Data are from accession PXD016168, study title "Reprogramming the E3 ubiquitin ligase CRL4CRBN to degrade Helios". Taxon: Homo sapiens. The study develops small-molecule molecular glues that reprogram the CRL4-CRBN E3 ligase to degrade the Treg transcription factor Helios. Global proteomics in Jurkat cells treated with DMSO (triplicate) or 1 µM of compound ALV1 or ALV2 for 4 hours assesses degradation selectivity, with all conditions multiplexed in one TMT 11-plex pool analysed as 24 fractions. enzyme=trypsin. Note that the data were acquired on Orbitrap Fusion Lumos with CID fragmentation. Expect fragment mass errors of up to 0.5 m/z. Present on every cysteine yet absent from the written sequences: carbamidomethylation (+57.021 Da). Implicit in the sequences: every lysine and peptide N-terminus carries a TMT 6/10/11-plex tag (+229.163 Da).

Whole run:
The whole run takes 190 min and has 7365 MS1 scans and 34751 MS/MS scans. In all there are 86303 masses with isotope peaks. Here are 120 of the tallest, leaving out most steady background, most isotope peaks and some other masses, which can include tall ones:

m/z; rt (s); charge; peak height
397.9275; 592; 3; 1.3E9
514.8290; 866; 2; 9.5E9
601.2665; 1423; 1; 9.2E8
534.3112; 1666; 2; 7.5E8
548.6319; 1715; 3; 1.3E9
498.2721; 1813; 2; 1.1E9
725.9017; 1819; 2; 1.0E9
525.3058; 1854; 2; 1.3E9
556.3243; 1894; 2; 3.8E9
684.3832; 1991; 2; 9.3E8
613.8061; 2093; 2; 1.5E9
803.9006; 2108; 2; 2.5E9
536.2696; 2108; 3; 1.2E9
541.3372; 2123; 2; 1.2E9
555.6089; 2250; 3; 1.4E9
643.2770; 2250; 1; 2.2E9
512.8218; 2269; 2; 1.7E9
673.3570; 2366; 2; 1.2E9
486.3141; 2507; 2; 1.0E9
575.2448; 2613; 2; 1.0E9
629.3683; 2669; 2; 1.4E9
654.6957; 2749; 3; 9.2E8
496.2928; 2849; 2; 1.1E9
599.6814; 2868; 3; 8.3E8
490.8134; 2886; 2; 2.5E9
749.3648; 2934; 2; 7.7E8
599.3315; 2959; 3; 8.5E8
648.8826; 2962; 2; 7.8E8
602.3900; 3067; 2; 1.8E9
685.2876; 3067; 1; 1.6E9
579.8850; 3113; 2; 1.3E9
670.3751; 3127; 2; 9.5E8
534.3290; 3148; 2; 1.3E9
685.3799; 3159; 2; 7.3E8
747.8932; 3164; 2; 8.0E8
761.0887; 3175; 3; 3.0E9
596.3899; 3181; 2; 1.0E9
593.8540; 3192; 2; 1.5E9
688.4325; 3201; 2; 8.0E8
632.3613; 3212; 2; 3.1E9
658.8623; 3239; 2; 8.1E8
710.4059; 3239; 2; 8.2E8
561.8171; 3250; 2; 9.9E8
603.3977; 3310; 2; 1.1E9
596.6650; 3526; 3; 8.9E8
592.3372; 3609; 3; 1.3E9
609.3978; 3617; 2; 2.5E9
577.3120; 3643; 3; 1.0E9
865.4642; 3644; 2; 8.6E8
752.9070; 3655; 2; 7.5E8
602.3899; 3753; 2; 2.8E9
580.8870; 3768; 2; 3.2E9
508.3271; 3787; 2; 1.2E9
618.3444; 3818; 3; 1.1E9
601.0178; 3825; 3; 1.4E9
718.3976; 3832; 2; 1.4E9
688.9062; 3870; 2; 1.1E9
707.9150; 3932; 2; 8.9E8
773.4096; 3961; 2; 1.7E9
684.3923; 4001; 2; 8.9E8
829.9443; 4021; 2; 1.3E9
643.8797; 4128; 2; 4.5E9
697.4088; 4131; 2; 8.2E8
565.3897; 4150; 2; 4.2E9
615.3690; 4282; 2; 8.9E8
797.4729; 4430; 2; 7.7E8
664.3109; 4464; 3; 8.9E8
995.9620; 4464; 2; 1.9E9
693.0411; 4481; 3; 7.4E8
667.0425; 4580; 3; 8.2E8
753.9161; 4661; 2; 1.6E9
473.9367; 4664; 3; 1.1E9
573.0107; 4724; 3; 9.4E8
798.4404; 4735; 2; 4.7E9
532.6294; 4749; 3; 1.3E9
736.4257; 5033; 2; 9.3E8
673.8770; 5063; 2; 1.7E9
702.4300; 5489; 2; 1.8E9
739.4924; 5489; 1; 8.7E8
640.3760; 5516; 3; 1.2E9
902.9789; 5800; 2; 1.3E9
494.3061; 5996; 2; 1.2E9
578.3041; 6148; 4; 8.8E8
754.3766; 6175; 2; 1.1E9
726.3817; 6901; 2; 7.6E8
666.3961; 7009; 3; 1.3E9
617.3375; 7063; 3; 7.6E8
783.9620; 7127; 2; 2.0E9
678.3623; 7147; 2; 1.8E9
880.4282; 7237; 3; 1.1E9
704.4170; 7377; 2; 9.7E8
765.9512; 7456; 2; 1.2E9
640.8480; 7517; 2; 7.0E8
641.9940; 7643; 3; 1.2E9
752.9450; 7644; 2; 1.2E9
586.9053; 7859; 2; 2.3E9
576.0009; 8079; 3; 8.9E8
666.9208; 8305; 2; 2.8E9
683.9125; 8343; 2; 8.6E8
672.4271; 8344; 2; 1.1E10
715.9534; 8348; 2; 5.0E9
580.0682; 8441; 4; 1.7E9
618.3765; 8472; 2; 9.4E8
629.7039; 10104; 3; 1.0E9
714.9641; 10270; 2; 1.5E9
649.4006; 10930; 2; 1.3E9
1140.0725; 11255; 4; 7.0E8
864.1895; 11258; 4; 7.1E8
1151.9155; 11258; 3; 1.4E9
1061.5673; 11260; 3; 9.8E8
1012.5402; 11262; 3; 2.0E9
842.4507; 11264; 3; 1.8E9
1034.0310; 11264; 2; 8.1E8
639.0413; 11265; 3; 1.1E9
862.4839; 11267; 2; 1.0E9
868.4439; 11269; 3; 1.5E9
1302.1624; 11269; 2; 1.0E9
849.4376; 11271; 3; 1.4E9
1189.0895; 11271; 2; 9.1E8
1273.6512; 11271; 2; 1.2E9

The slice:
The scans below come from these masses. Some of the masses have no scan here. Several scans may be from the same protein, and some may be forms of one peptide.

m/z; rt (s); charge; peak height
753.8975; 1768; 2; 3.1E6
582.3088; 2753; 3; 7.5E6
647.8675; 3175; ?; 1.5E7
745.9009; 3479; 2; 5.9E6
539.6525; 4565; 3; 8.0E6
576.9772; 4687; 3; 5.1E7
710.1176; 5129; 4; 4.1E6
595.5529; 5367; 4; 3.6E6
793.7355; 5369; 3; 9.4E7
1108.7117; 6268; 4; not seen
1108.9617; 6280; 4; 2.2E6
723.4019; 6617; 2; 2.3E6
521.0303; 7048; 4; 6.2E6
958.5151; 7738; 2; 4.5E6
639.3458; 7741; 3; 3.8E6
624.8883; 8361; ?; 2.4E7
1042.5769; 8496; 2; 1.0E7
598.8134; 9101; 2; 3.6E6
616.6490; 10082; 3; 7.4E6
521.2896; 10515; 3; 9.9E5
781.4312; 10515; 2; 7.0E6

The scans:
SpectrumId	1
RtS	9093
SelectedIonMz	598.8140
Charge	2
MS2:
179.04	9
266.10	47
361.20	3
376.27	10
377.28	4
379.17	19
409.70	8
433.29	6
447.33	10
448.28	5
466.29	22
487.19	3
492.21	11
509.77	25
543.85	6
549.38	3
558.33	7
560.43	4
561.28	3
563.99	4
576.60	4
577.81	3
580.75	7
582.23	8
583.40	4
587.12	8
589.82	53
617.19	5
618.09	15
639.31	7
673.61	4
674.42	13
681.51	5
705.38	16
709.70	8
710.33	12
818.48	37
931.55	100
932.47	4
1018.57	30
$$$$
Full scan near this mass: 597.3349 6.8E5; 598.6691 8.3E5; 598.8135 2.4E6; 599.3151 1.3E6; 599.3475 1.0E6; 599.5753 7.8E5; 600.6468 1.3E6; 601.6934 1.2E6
Matched peaks:
179.04  y1 +C
266.10  y2 +S
379.17  y3 +L
492.21  y4 +L
639.31  y5 +F
710.33  y6 +A
487.19  b3 +DAA
558.33  b4 +A
705.38  b5 +F
818.48  b6 +L
931.55  b7 +L
1018.57  b8 +S
361.20  y3-H2O
589.82  p-H2O++
932.47  b7 isotope
Putative peptide: DAAAFLLSC
Est. probability: 0.99

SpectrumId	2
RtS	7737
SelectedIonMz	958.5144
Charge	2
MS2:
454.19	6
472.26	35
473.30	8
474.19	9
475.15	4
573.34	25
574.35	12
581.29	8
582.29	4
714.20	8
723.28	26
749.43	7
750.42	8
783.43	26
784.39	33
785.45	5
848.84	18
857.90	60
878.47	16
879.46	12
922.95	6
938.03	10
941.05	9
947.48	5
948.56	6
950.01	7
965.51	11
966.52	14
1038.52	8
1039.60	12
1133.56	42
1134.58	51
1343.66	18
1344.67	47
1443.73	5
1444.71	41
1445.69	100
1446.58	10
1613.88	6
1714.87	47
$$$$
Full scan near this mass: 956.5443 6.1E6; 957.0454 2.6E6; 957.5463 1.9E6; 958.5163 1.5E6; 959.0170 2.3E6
Matched peaks:
472.26  y5
573.34  y6 +T
783.43  y8 +PL
1038.52  y11 +SPA
474.19  b2 +DE
878.47  b6
965.51  b7 +S
1133.56  b9 +PA
1343.66  b11 +PL
1444.71  b12 +T
454.19  y5-H2O
947.48  b7-H2O
948.56  b7-NH3
473.30  y5 isotope
574.35  y6 isotope
Putative peptide: DEPPPLSPAPLTPATPS
Est. probability: 0.90

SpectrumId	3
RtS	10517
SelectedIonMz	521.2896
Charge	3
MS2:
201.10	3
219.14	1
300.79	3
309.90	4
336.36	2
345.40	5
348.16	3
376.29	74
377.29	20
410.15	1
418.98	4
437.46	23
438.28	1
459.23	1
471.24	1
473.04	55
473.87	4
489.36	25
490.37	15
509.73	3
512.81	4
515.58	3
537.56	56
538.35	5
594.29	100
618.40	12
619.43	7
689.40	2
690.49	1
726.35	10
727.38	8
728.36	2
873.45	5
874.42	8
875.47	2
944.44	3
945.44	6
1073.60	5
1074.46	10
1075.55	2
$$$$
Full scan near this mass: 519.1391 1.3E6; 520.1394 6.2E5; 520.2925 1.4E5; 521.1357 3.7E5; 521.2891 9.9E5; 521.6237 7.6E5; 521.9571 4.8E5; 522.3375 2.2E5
Matched peaks:
376.29  y1 +K
489.36  y2 +L
618.40  y3 +E
309.90  y3++
689.40  y4 +A
345.40  y4++
418.98  y5++ +F
726.35  b4
873.45  b5 +F
437.46  b5++
944.44  b6 +A
473.04  b6++
1073.60  b7 +E
537.56  b7++
594.29  b8++ +L
336.36  y4-H2O++
515.58  p-H2O+++
377.29  y1 isotope
Putative peptide: YAMMFAELK
Est. probability: 0.99

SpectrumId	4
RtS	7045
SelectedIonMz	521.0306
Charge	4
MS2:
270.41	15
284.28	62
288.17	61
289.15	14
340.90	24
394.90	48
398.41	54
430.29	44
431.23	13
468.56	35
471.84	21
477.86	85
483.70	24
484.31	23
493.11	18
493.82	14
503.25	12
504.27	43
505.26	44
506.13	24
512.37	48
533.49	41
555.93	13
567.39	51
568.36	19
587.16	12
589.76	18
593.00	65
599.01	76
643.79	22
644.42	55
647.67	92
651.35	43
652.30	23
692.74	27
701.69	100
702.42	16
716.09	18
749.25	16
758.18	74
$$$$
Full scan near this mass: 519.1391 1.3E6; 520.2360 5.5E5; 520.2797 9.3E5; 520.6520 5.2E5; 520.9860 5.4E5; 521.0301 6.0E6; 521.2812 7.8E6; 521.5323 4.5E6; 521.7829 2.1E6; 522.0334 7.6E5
Matched peaks:
288.17  y2 +LR
504.27  y4 +SE
651.35  y5 +F
394.90  y6++ +H
643.79  y11++
701.69  y12++ +D
758.18  y13++ +L
430.29  b2 +SL
567.39  b3 +H
284.28  b3++
340.90  b4++ +L
398.41  b5++ +D
483.70  b7++ +GN
533.49  b8++ +V
589.76  b9++ +L
647.67  b10++ +D
716.09  b11++ +H
477.86  b11+++
555.93  b13+++ +FS
431.23  b2 isotope
568.36  b3 isotope
652.30  y5 isotope
Putative peptide: SLHLDGNVLDHFSELR
Est. probability: 0.99

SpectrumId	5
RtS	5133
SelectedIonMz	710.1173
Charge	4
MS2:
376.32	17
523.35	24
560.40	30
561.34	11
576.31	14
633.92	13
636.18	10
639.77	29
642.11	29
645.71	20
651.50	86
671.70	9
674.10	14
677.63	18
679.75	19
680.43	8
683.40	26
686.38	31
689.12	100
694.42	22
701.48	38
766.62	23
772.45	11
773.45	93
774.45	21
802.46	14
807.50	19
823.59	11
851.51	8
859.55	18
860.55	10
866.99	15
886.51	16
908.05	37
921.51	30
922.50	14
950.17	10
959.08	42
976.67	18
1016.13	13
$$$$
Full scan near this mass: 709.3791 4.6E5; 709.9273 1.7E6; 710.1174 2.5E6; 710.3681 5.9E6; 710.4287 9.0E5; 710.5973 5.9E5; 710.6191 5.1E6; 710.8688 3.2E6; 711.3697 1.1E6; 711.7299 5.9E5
Matched peaks:
376.32  y1 +K
523.35  y2 +F
686.38  y3 +Y
773.45  y4 +S
886.51  y5 +L
823.59  y11++
866.99  y12++ +S
959.08  y14++ +PS
1016.13  y15++ +N
694.42  b4
807.50  b5 +I
921.51  b6 +N
802.46  b12++
908.05  b14++ +PN
976.67  b15++ +H
651.50  b15+++
689.12  b16+++ +L
950.17  y14-H2O++
774.45  y4 isotope
922.50  b6 isotope
Putative peptide: VTYTINPSSHCNPNHLSYFK
Est. probability: 0.99

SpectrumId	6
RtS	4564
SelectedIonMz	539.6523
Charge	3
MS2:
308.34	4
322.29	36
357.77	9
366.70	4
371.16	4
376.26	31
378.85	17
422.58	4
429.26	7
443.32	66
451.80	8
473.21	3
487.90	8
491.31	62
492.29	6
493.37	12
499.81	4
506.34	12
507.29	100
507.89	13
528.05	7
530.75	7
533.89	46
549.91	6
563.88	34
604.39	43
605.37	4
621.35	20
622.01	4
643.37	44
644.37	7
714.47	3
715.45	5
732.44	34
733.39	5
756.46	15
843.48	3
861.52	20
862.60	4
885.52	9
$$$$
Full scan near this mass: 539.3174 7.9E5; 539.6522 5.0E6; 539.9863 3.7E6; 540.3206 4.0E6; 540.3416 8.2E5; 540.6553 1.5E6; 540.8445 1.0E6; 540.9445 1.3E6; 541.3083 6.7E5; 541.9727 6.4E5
Matched peaks:
376.26  y1 +K
491.31  y2 +D
604.39  y3 +L
732.44  y4 +Q
366.70  y4++
861.52  y5 +E
487.90  y6++ +I
506.34  b2 +YI
643.37  b3 +H
322.29  b3++
756.46  b4 +I
378.85  b4++
885.52  b5 +E
443.32  b5++
507.29  b6++ +Q
563.88  b7++ +L
621.35  b8++ +D
473.21  y2-H2O
714.47  y4-H2O
715.45  y4-NH3
357.77  y4-H2O++
843.48  y5-H2O
533.89  p-H2O+++
492.29  y2 isotope
605.37  y3 isotope
644.37  b3 isotope
733.39  y4 isotope
862.60  y5 isotope
Putative peptide: YIHIEQLDK
Est. probability: 0.99

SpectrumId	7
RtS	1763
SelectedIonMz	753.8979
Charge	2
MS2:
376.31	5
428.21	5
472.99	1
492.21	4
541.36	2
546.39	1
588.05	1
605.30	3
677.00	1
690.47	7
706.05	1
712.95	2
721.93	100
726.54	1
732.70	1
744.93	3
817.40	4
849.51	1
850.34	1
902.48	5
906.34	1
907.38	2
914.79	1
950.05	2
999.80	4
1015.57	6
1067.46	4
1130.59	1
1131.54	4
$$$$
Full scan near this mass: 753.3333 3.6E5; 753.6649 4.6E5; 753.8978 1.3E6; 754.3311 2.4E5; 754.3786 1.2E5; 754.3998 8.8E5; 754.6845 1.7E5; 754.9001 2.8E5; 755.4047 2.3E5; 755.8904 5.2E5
Matched peaks:
376.31  y1 +K
690.47  y4 +AQD
902.48  y6 +PD
1015.57  y7 +L
492.21  b2 +M[Oxidation]D
605.30  b3 +L
817.40  b5 +PD
1131.54  b8 +AQD
744.93  p-H2O++
Putative peptide: M[Oxidation]DLPDAQDK
Est. probability: 0.99

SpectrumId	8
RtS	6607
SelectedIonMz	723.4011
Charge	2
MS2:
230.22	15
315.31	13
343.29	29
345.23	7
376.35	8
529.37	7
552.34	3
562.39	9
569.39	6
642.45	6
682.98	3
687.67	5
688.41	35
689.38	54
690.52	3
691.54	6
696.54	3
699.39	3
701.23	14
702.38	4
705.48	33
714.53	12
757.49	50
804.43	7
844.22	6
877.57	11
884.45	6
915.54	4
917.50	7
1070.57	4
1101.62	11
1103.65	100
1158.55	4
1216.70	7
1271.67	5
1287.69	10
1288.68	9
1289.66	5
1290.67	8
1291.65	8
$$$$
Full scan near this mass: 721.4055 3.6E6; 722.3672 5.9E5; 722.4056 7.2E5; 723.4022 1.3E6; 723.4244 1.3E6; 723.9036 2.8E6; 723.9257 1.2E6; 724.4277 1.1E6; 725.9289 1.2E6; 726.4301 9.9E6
Matched peaks:
345.23  y3 +GLR
689.38  y7
804.43  y8 +D
917.50  y9 +I
1103.65  y10 +W
552.34  y10++
343.29  b1 +I
529.37  b2 +W
642.45  b3 +I
757.49  b4 +D
915.54  b6 +GT
1101.62  b8 +GE
1158.55  b9 +G
1271.67  b10 +L
315.31  a1
714.53  p-H2O++
690.52  y7 isotope
Putative peptide: IWIDGTGEGLR
Est. probability: 0.99

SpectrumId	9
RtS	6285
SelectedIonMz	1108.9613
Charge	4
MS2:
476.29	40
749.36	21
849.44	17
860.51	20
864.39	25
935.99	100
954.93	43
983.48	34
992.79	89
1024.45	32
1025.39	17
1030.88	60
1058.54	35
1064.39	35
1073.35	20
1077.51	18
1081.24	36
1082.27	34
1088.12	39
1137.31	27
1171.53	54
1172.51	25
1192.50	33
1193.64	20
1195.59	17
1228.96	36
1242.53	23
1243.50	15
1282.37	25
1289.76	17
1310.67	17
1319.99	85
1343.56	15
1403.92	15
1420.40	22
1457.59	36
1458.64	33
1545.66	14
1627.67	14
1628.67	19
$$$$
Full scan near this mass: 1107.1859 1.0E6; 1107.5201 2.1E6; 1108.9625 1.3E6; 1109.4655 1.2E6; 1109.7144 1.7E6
Matched peaks:
476.29  y4
749.36  y6 +CL
864.39  y7 +D
1024.45  y8 +C
1171.53  y9 +F
1242.53  y10 +A
1343.56  y11 +T
1457.59  y12 +N
1627.67  y14 +GI
1228.96  y22++
1195.59  y31+++
849.44  b5
1077.51  b7 +ID
1192.50  b8 +D
860.51  b12++
935.99  b22+++
954.93  b23+++ +G
992.79  b24+++ +I
1064.39  b26+++ +NT
1088.12  b27+++ +A
1025.39  y8 isotope
1172.51  y9 isotope
1193.64  b8 isotope
1243.50  y10 isotope
1458.64  y12 isotope
Putative peptide: NCETDIDDCRPNPCHNGGSCTDGINTAFCDCLPGFR via the M+1 peak
Est. probability: 0.35
Not ruled out: NCETDIDDCRPNPCHN[Deamidated]GGSCTDGINTAFCDCLPGFR, 0.35; NCETDIDDCRPNPCHNGGSCTDGIN[Deamidated]TAFCDCLPGFR, 0.10

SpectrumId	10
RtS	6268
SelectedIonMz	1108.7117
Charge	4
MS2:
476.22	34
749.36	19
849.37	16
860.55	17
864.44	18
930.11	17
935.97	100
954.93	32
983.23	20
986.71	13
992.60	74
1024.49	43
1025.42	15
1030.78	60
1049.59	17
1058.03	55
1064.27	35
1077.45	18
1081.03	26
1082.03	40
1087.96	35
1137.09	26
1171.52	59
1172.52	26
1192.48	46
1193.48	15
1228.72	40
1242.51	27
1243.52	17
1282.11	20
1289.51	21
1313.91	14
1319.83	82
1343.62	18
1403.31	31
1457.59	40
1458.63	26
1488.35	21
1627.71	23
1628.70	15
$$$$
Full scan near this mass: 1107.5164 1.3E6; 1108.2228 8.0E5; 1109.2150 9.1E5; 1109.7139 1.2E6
Matched peaks:
476.22  y4
749.36  y6 +CL
864.44  y7 +D
1024.49  y8 +C
1171.52  y9 +F
1242.51  y10 +A
1343.62  y11 +T
1457.59  y12 +N
1627.71  y14 +GI
1228.72  y22++
1081.03  y28+++
849.37  b5
1077.45  b7 +ID
1192.48  b8 +D
860.55  b12++
1403.31  b22++
935.97  b22+++
954.93  b23+++ +G
1488.35  b24++ +I
992.60  b24+++
1030.78  b25+++ +N
1064.27  b26+++ +T
1087.96  b27+++ +A
1137.09  b28+++ +F
1282.11  b31+++ +CDC
1319.83  b32+++ +L
1025.42  y8 isotope
1172.52  y9 isotope
1193.48  b8 isotope
1243.52  y10 isotope
1458.63  y12 isotope
1628.70  y14 isotope
Putative peptide: NCETDIDDCRPNPCHNGGSCTDGINTAFCDCLPGFR
Est. probability: 0.90

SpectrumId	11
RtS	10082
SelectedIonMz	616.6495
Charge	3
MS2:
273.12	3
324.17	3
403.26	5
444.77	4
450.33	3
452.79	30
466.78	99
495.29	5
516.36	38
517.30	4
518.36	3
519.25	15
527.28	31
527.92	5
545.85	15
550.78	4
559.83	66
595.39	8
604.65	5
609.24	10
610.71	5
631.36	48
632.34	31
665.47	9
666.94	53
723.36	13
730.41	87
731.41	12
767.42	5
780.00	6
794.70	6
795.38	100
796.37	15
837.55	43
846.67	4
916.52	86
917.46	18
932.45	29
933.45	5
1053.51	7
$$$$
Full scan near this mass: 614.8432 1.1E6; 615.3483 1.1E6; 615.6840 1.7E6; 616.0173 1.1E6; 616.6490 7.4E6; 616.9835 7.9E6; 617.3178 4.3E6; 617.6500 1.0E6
Matched peaks:
403.26  y3 +LDR
516.36  y4 +L
631.36  y5 +D
730.41  y6 +V
916.52  y7 +W
1053.51  y8 +H
527.28  y8++
665.47  y10++ +LY
519.25  b2 +CE
795.38  b4 +LY
932.45  b5 +H
466.78  b5++
559.83  b6++ +W
666.94  b8++ +VD
723.36  b9++ +L
780.00  b10++ +L
837.55  b11++ +D
273.12  y2-NH3
550.78  b6-H2O++
767.42  a4
609.24  b7++ or y9++
610.71  p-H2O+++
517.30  y4 isotope
731.41  y6 isotope
796.37  b4 isotope
917.46  y7 isotope
933.45  b5 isotope
Putative peptide: CELYHWVDLLDR
Est. probability: 0.99

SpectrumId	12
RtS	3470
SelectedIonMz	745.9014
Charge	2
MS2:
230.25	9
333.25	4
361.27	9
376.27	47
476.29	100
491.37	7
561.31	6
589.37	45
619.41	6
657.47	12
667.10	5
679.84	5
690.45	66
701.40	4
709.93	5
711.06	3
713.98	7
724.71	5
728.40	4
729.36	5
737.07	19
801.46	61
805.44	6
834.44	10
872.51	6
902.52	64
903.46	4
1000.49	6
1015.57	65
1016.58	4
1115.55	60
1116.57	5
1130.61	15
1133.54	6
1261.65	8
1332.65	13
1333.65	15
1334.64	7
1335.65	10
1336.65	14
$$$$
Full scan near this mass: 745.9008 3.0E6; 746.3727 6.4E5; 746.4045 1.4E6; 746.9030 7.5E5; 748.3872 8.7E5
Compared with scan 7, this peptide measures about 15.99 Da lighter. The peaks in common include that scan's y1, y4, y6 and y7. Moved by the same mass: that scan's b2 to 476.29, b3 to 589.37, b5 to 801.46, b8 to 1115.55.
Matched peaks:
376.27  y1 +K
491.37  y2 +D
619.41  y3 +Q
690.45  y4 +A
805.44  y5 +D
902.52  y6 +P
1015.57  y7 +L
1130.61  y8 +D
361.27  b1 +M
476.29  b2 +D
589.37  b3 +L
801.46  b5 +PD
872.51  b6 +A
1000.49  b7 +Q
1115.55  b8 +D
333.25  a1
561.31  a3
737.07  p-H2O++
903.46  y6 isotope
1016.58  y7 isotope
1116.57  b8 isotope
Putative peptide: MDLPDAQDK
Est. probability: 0.99

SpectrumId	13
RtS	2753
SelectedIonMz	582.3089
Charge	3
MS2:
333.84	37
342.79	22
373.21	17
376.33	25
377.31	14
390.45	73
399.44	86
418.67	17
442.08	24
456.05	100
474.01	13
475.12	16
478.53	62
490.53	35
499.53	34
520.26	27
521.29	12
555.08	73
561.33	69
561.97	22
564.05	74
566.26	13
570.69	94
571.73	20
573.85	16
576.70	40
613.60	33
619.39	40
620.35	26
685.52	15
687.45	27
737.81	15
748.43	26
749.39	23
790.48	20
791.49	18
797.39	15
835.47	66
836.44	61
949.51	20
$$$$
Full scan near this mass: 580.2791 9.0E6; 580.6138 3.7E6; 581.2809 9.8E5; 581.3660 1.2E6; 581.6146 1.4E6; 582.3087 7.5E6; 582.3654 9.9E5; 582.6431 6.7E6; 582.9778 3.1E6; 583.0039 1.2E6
Matched peaks:
373.21  y3 +TPR
520.26  y4 +M[Oxidation]
619.39  y5 +V
748.43  y6 +E
835.47  y7 +S
418.67  y7++
475.12  y8++ +L
342.79  b4++
797.39  b5 +L
399.44  b5++
456.05  b6++ +L
499.53  b7++ +S
564.05  b8++ +E
613.60  b9++ +V
737.81  b11++ +M[Oxidation]T
490.53  b7-H2O++
576.70  p-H2O+++
521.29  y4 isotope
Putative peptide: DHTTLLSEVM[Oxidation]TPR
Est. probability: 0.99

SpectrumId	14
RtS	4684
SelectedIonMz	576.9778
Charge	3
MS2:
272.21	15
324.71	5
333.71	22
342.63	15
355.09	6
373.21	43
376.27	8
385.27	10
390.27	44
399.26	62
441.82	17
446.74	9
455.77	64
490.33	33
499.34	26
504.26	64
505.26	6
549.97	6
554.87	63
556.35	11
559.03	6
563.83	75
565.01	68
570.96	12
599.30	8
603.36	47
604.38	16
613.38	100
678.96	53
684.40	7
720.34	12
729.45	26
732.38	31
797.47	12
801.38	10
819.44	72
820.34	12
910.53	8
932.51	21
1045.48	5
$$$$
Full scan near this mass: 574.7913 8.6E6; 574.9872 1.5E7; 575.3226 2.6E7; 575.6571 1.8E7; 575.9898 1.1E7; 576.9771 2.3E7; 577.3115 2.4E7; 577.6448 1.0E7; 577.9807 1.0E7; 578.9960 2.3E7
Against scan 13, the neutral mass is about 15.99 Da lighter. Shared peaks include scan 13's b4++, b5, b5++, b6++, b7++, b8++, b9++ and y3. Moved by the same mass, divided by the ion's charge: scan 13's b11++ to 729.45, y4 to 504.26, y5 to 603.36, y6 to 732.38, y7 to 819.44.
Matched peaks:
272.21  y2 +PR
373.21  y3 +T
504.26  y4 +M
603.36  y5 +V
732.38  y6 +E
819.44  y7 +S
932.51  y8 +L
1045.48  y9 +L
684.40  b4
342.63  b4++
797.47  b5 +L
399.26  b5++
910.53  b6 +L
455.77  b6++
499.34  b7++ +S
563.83  b8++ +E
613.38  b9++ +V
678.96  b10++ +M
729.45  b11++ +T
355.09  y3-H2O
801.38  y7-H2O
446.74  b6-H2O++
490.33  b7-H2O++
554.87  b8-H2O++
720.34  b11-H2O++
570.96  p-H2O+++
505.26  y4 isotope
604.38  y5 isotope
820.34  y7 isotope
Putative peptide: DHTTLLSEVMTPR
Est. probability: 0.99

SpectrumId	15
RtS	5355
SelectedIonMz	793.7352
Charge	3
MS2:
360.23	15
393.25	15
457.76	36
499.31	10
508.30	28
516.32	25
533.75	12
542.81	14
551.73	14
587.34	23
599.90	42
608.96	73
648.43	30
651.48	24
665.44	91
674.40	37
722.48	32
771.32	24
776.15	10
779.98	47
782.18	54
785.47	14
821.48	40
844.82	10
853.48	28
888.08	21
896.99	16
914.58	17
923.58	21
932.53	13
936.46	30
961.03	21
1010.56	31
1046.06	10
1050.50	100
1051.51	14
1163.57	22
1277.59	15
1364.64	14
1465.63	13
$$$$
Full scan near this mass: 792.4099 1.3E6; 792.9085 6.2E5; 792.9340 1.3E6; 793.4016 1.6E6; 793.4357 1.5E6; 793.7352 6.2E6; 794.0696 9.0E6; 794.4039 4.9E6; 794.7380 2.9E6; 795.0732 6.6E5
Matched peaks:
360.23  y3 +ANR
516.32  y5 +GV
587.34  y6 +A
674.40  y7 +S
821.48  y8 +F
936.46  y9 +D
1050.50  y10 +N
1163.57  y11 +I
1277.59  y12 +N
1364.64  y13 +S
1465.63  y14 +T
648.43  b4
785.47  b5 +H
393.25  b5++
914.58  b6 +E
457.76  b6++
508.30  b7++ +T
551.73  b8++ +S
608.96  b9++ +N
665.44  b10++ +I
722.48  b11++ +N
779.98  b12++ +D
853.48  b13++ +F
896.99  b14++ +S
932.53  b15++ +A
961.03  b16++ +G
1010.56  b17++ +V
1046.06  b18++ +A
499.31  y5-NH3
888.08  b14-H2O++
923.58  b15-H2O++
1051.51  y10 isotope
Putative peptide: LTGFHETSNINDFSAGVANR
Est. probability: 0.99

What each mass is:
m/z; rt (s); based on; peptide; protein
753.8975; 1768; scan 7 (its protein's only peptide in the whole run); M[Oxidation]DLPDAQDK; GTPBP10 (rests on one peptide)
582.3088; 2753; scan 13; DHTTLLSEVM[Oxidation]TPR; IMPDH1
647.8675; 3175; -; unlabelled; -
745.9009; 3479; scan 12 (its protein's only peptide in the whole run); MDLPDAQDK; GTPBP10 (rests on one peptide)
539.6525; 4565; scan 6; YIHIEQLDK; HUWE1
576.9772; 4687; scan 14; DHTTLLSEVMTPR; IMPDH1
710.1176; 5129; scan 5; VTYTINPSSHCNPNHLSYFK; HUWE1
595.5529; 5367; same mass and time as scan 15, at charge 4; LTGFHETSNINDFSAGVANR; GLUL
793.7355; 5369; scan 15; LTGFHETSNINDFSAGVANR; GLUL
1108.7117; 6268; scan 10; NCETDIDDCRPNPCHNGGSCTDGINTAFCDCLPGFR; NOTCH1
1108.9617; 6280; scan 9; NCETDIDDCRPNPCHNGGSCTDGINTAFCDCLPGFR via the M+1 peak (only a guess); NOTCH1, if the peptide is right
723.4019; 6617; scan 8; IWIDGTGEGLR; GLUL
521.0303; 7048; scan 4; SLHLDGNVLDHFSELR; CLUH
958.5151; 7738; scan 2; DEPPPLSPAPLTPATPS; HUWE1
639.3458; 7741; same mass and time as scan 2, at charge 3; DEPPPLSPAPLTPATPS; HUWE1
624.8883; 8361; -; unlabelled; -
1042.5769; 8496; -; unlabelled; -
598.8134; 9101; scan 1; DAAAFLLSC; CLUH
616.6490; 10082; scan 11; CELYHWVDLLDR; HUWE1
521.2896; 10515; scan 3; YAMMFAELK; HUWE1
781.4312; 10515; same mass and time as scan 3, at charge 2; YAMMFAELK; HUWE1

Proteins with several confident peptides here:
- Scans 1 and 4: 2 peptides of Clustered mitochondria protein homolog (CLUH, O75153). These scans cover residues 90-105 and 745-753 of its 1309 residues.
- Scans 2, 3, 5, 6 and 11: 5 peptides of E3 ubiquitin-protein ligase HUWE1 (HUWE1, Q7Z6Z7). These scans cover residues 49-60, 223-231, 1791-1799, 3913-3929 and 4089-4108 of its 4374 residues.
- Scans 8 and 15: 2 peptides of Glutamine synthetase (GLUL, P15104). These scans cover residues 31-41 and 300-319 of its 373 residues.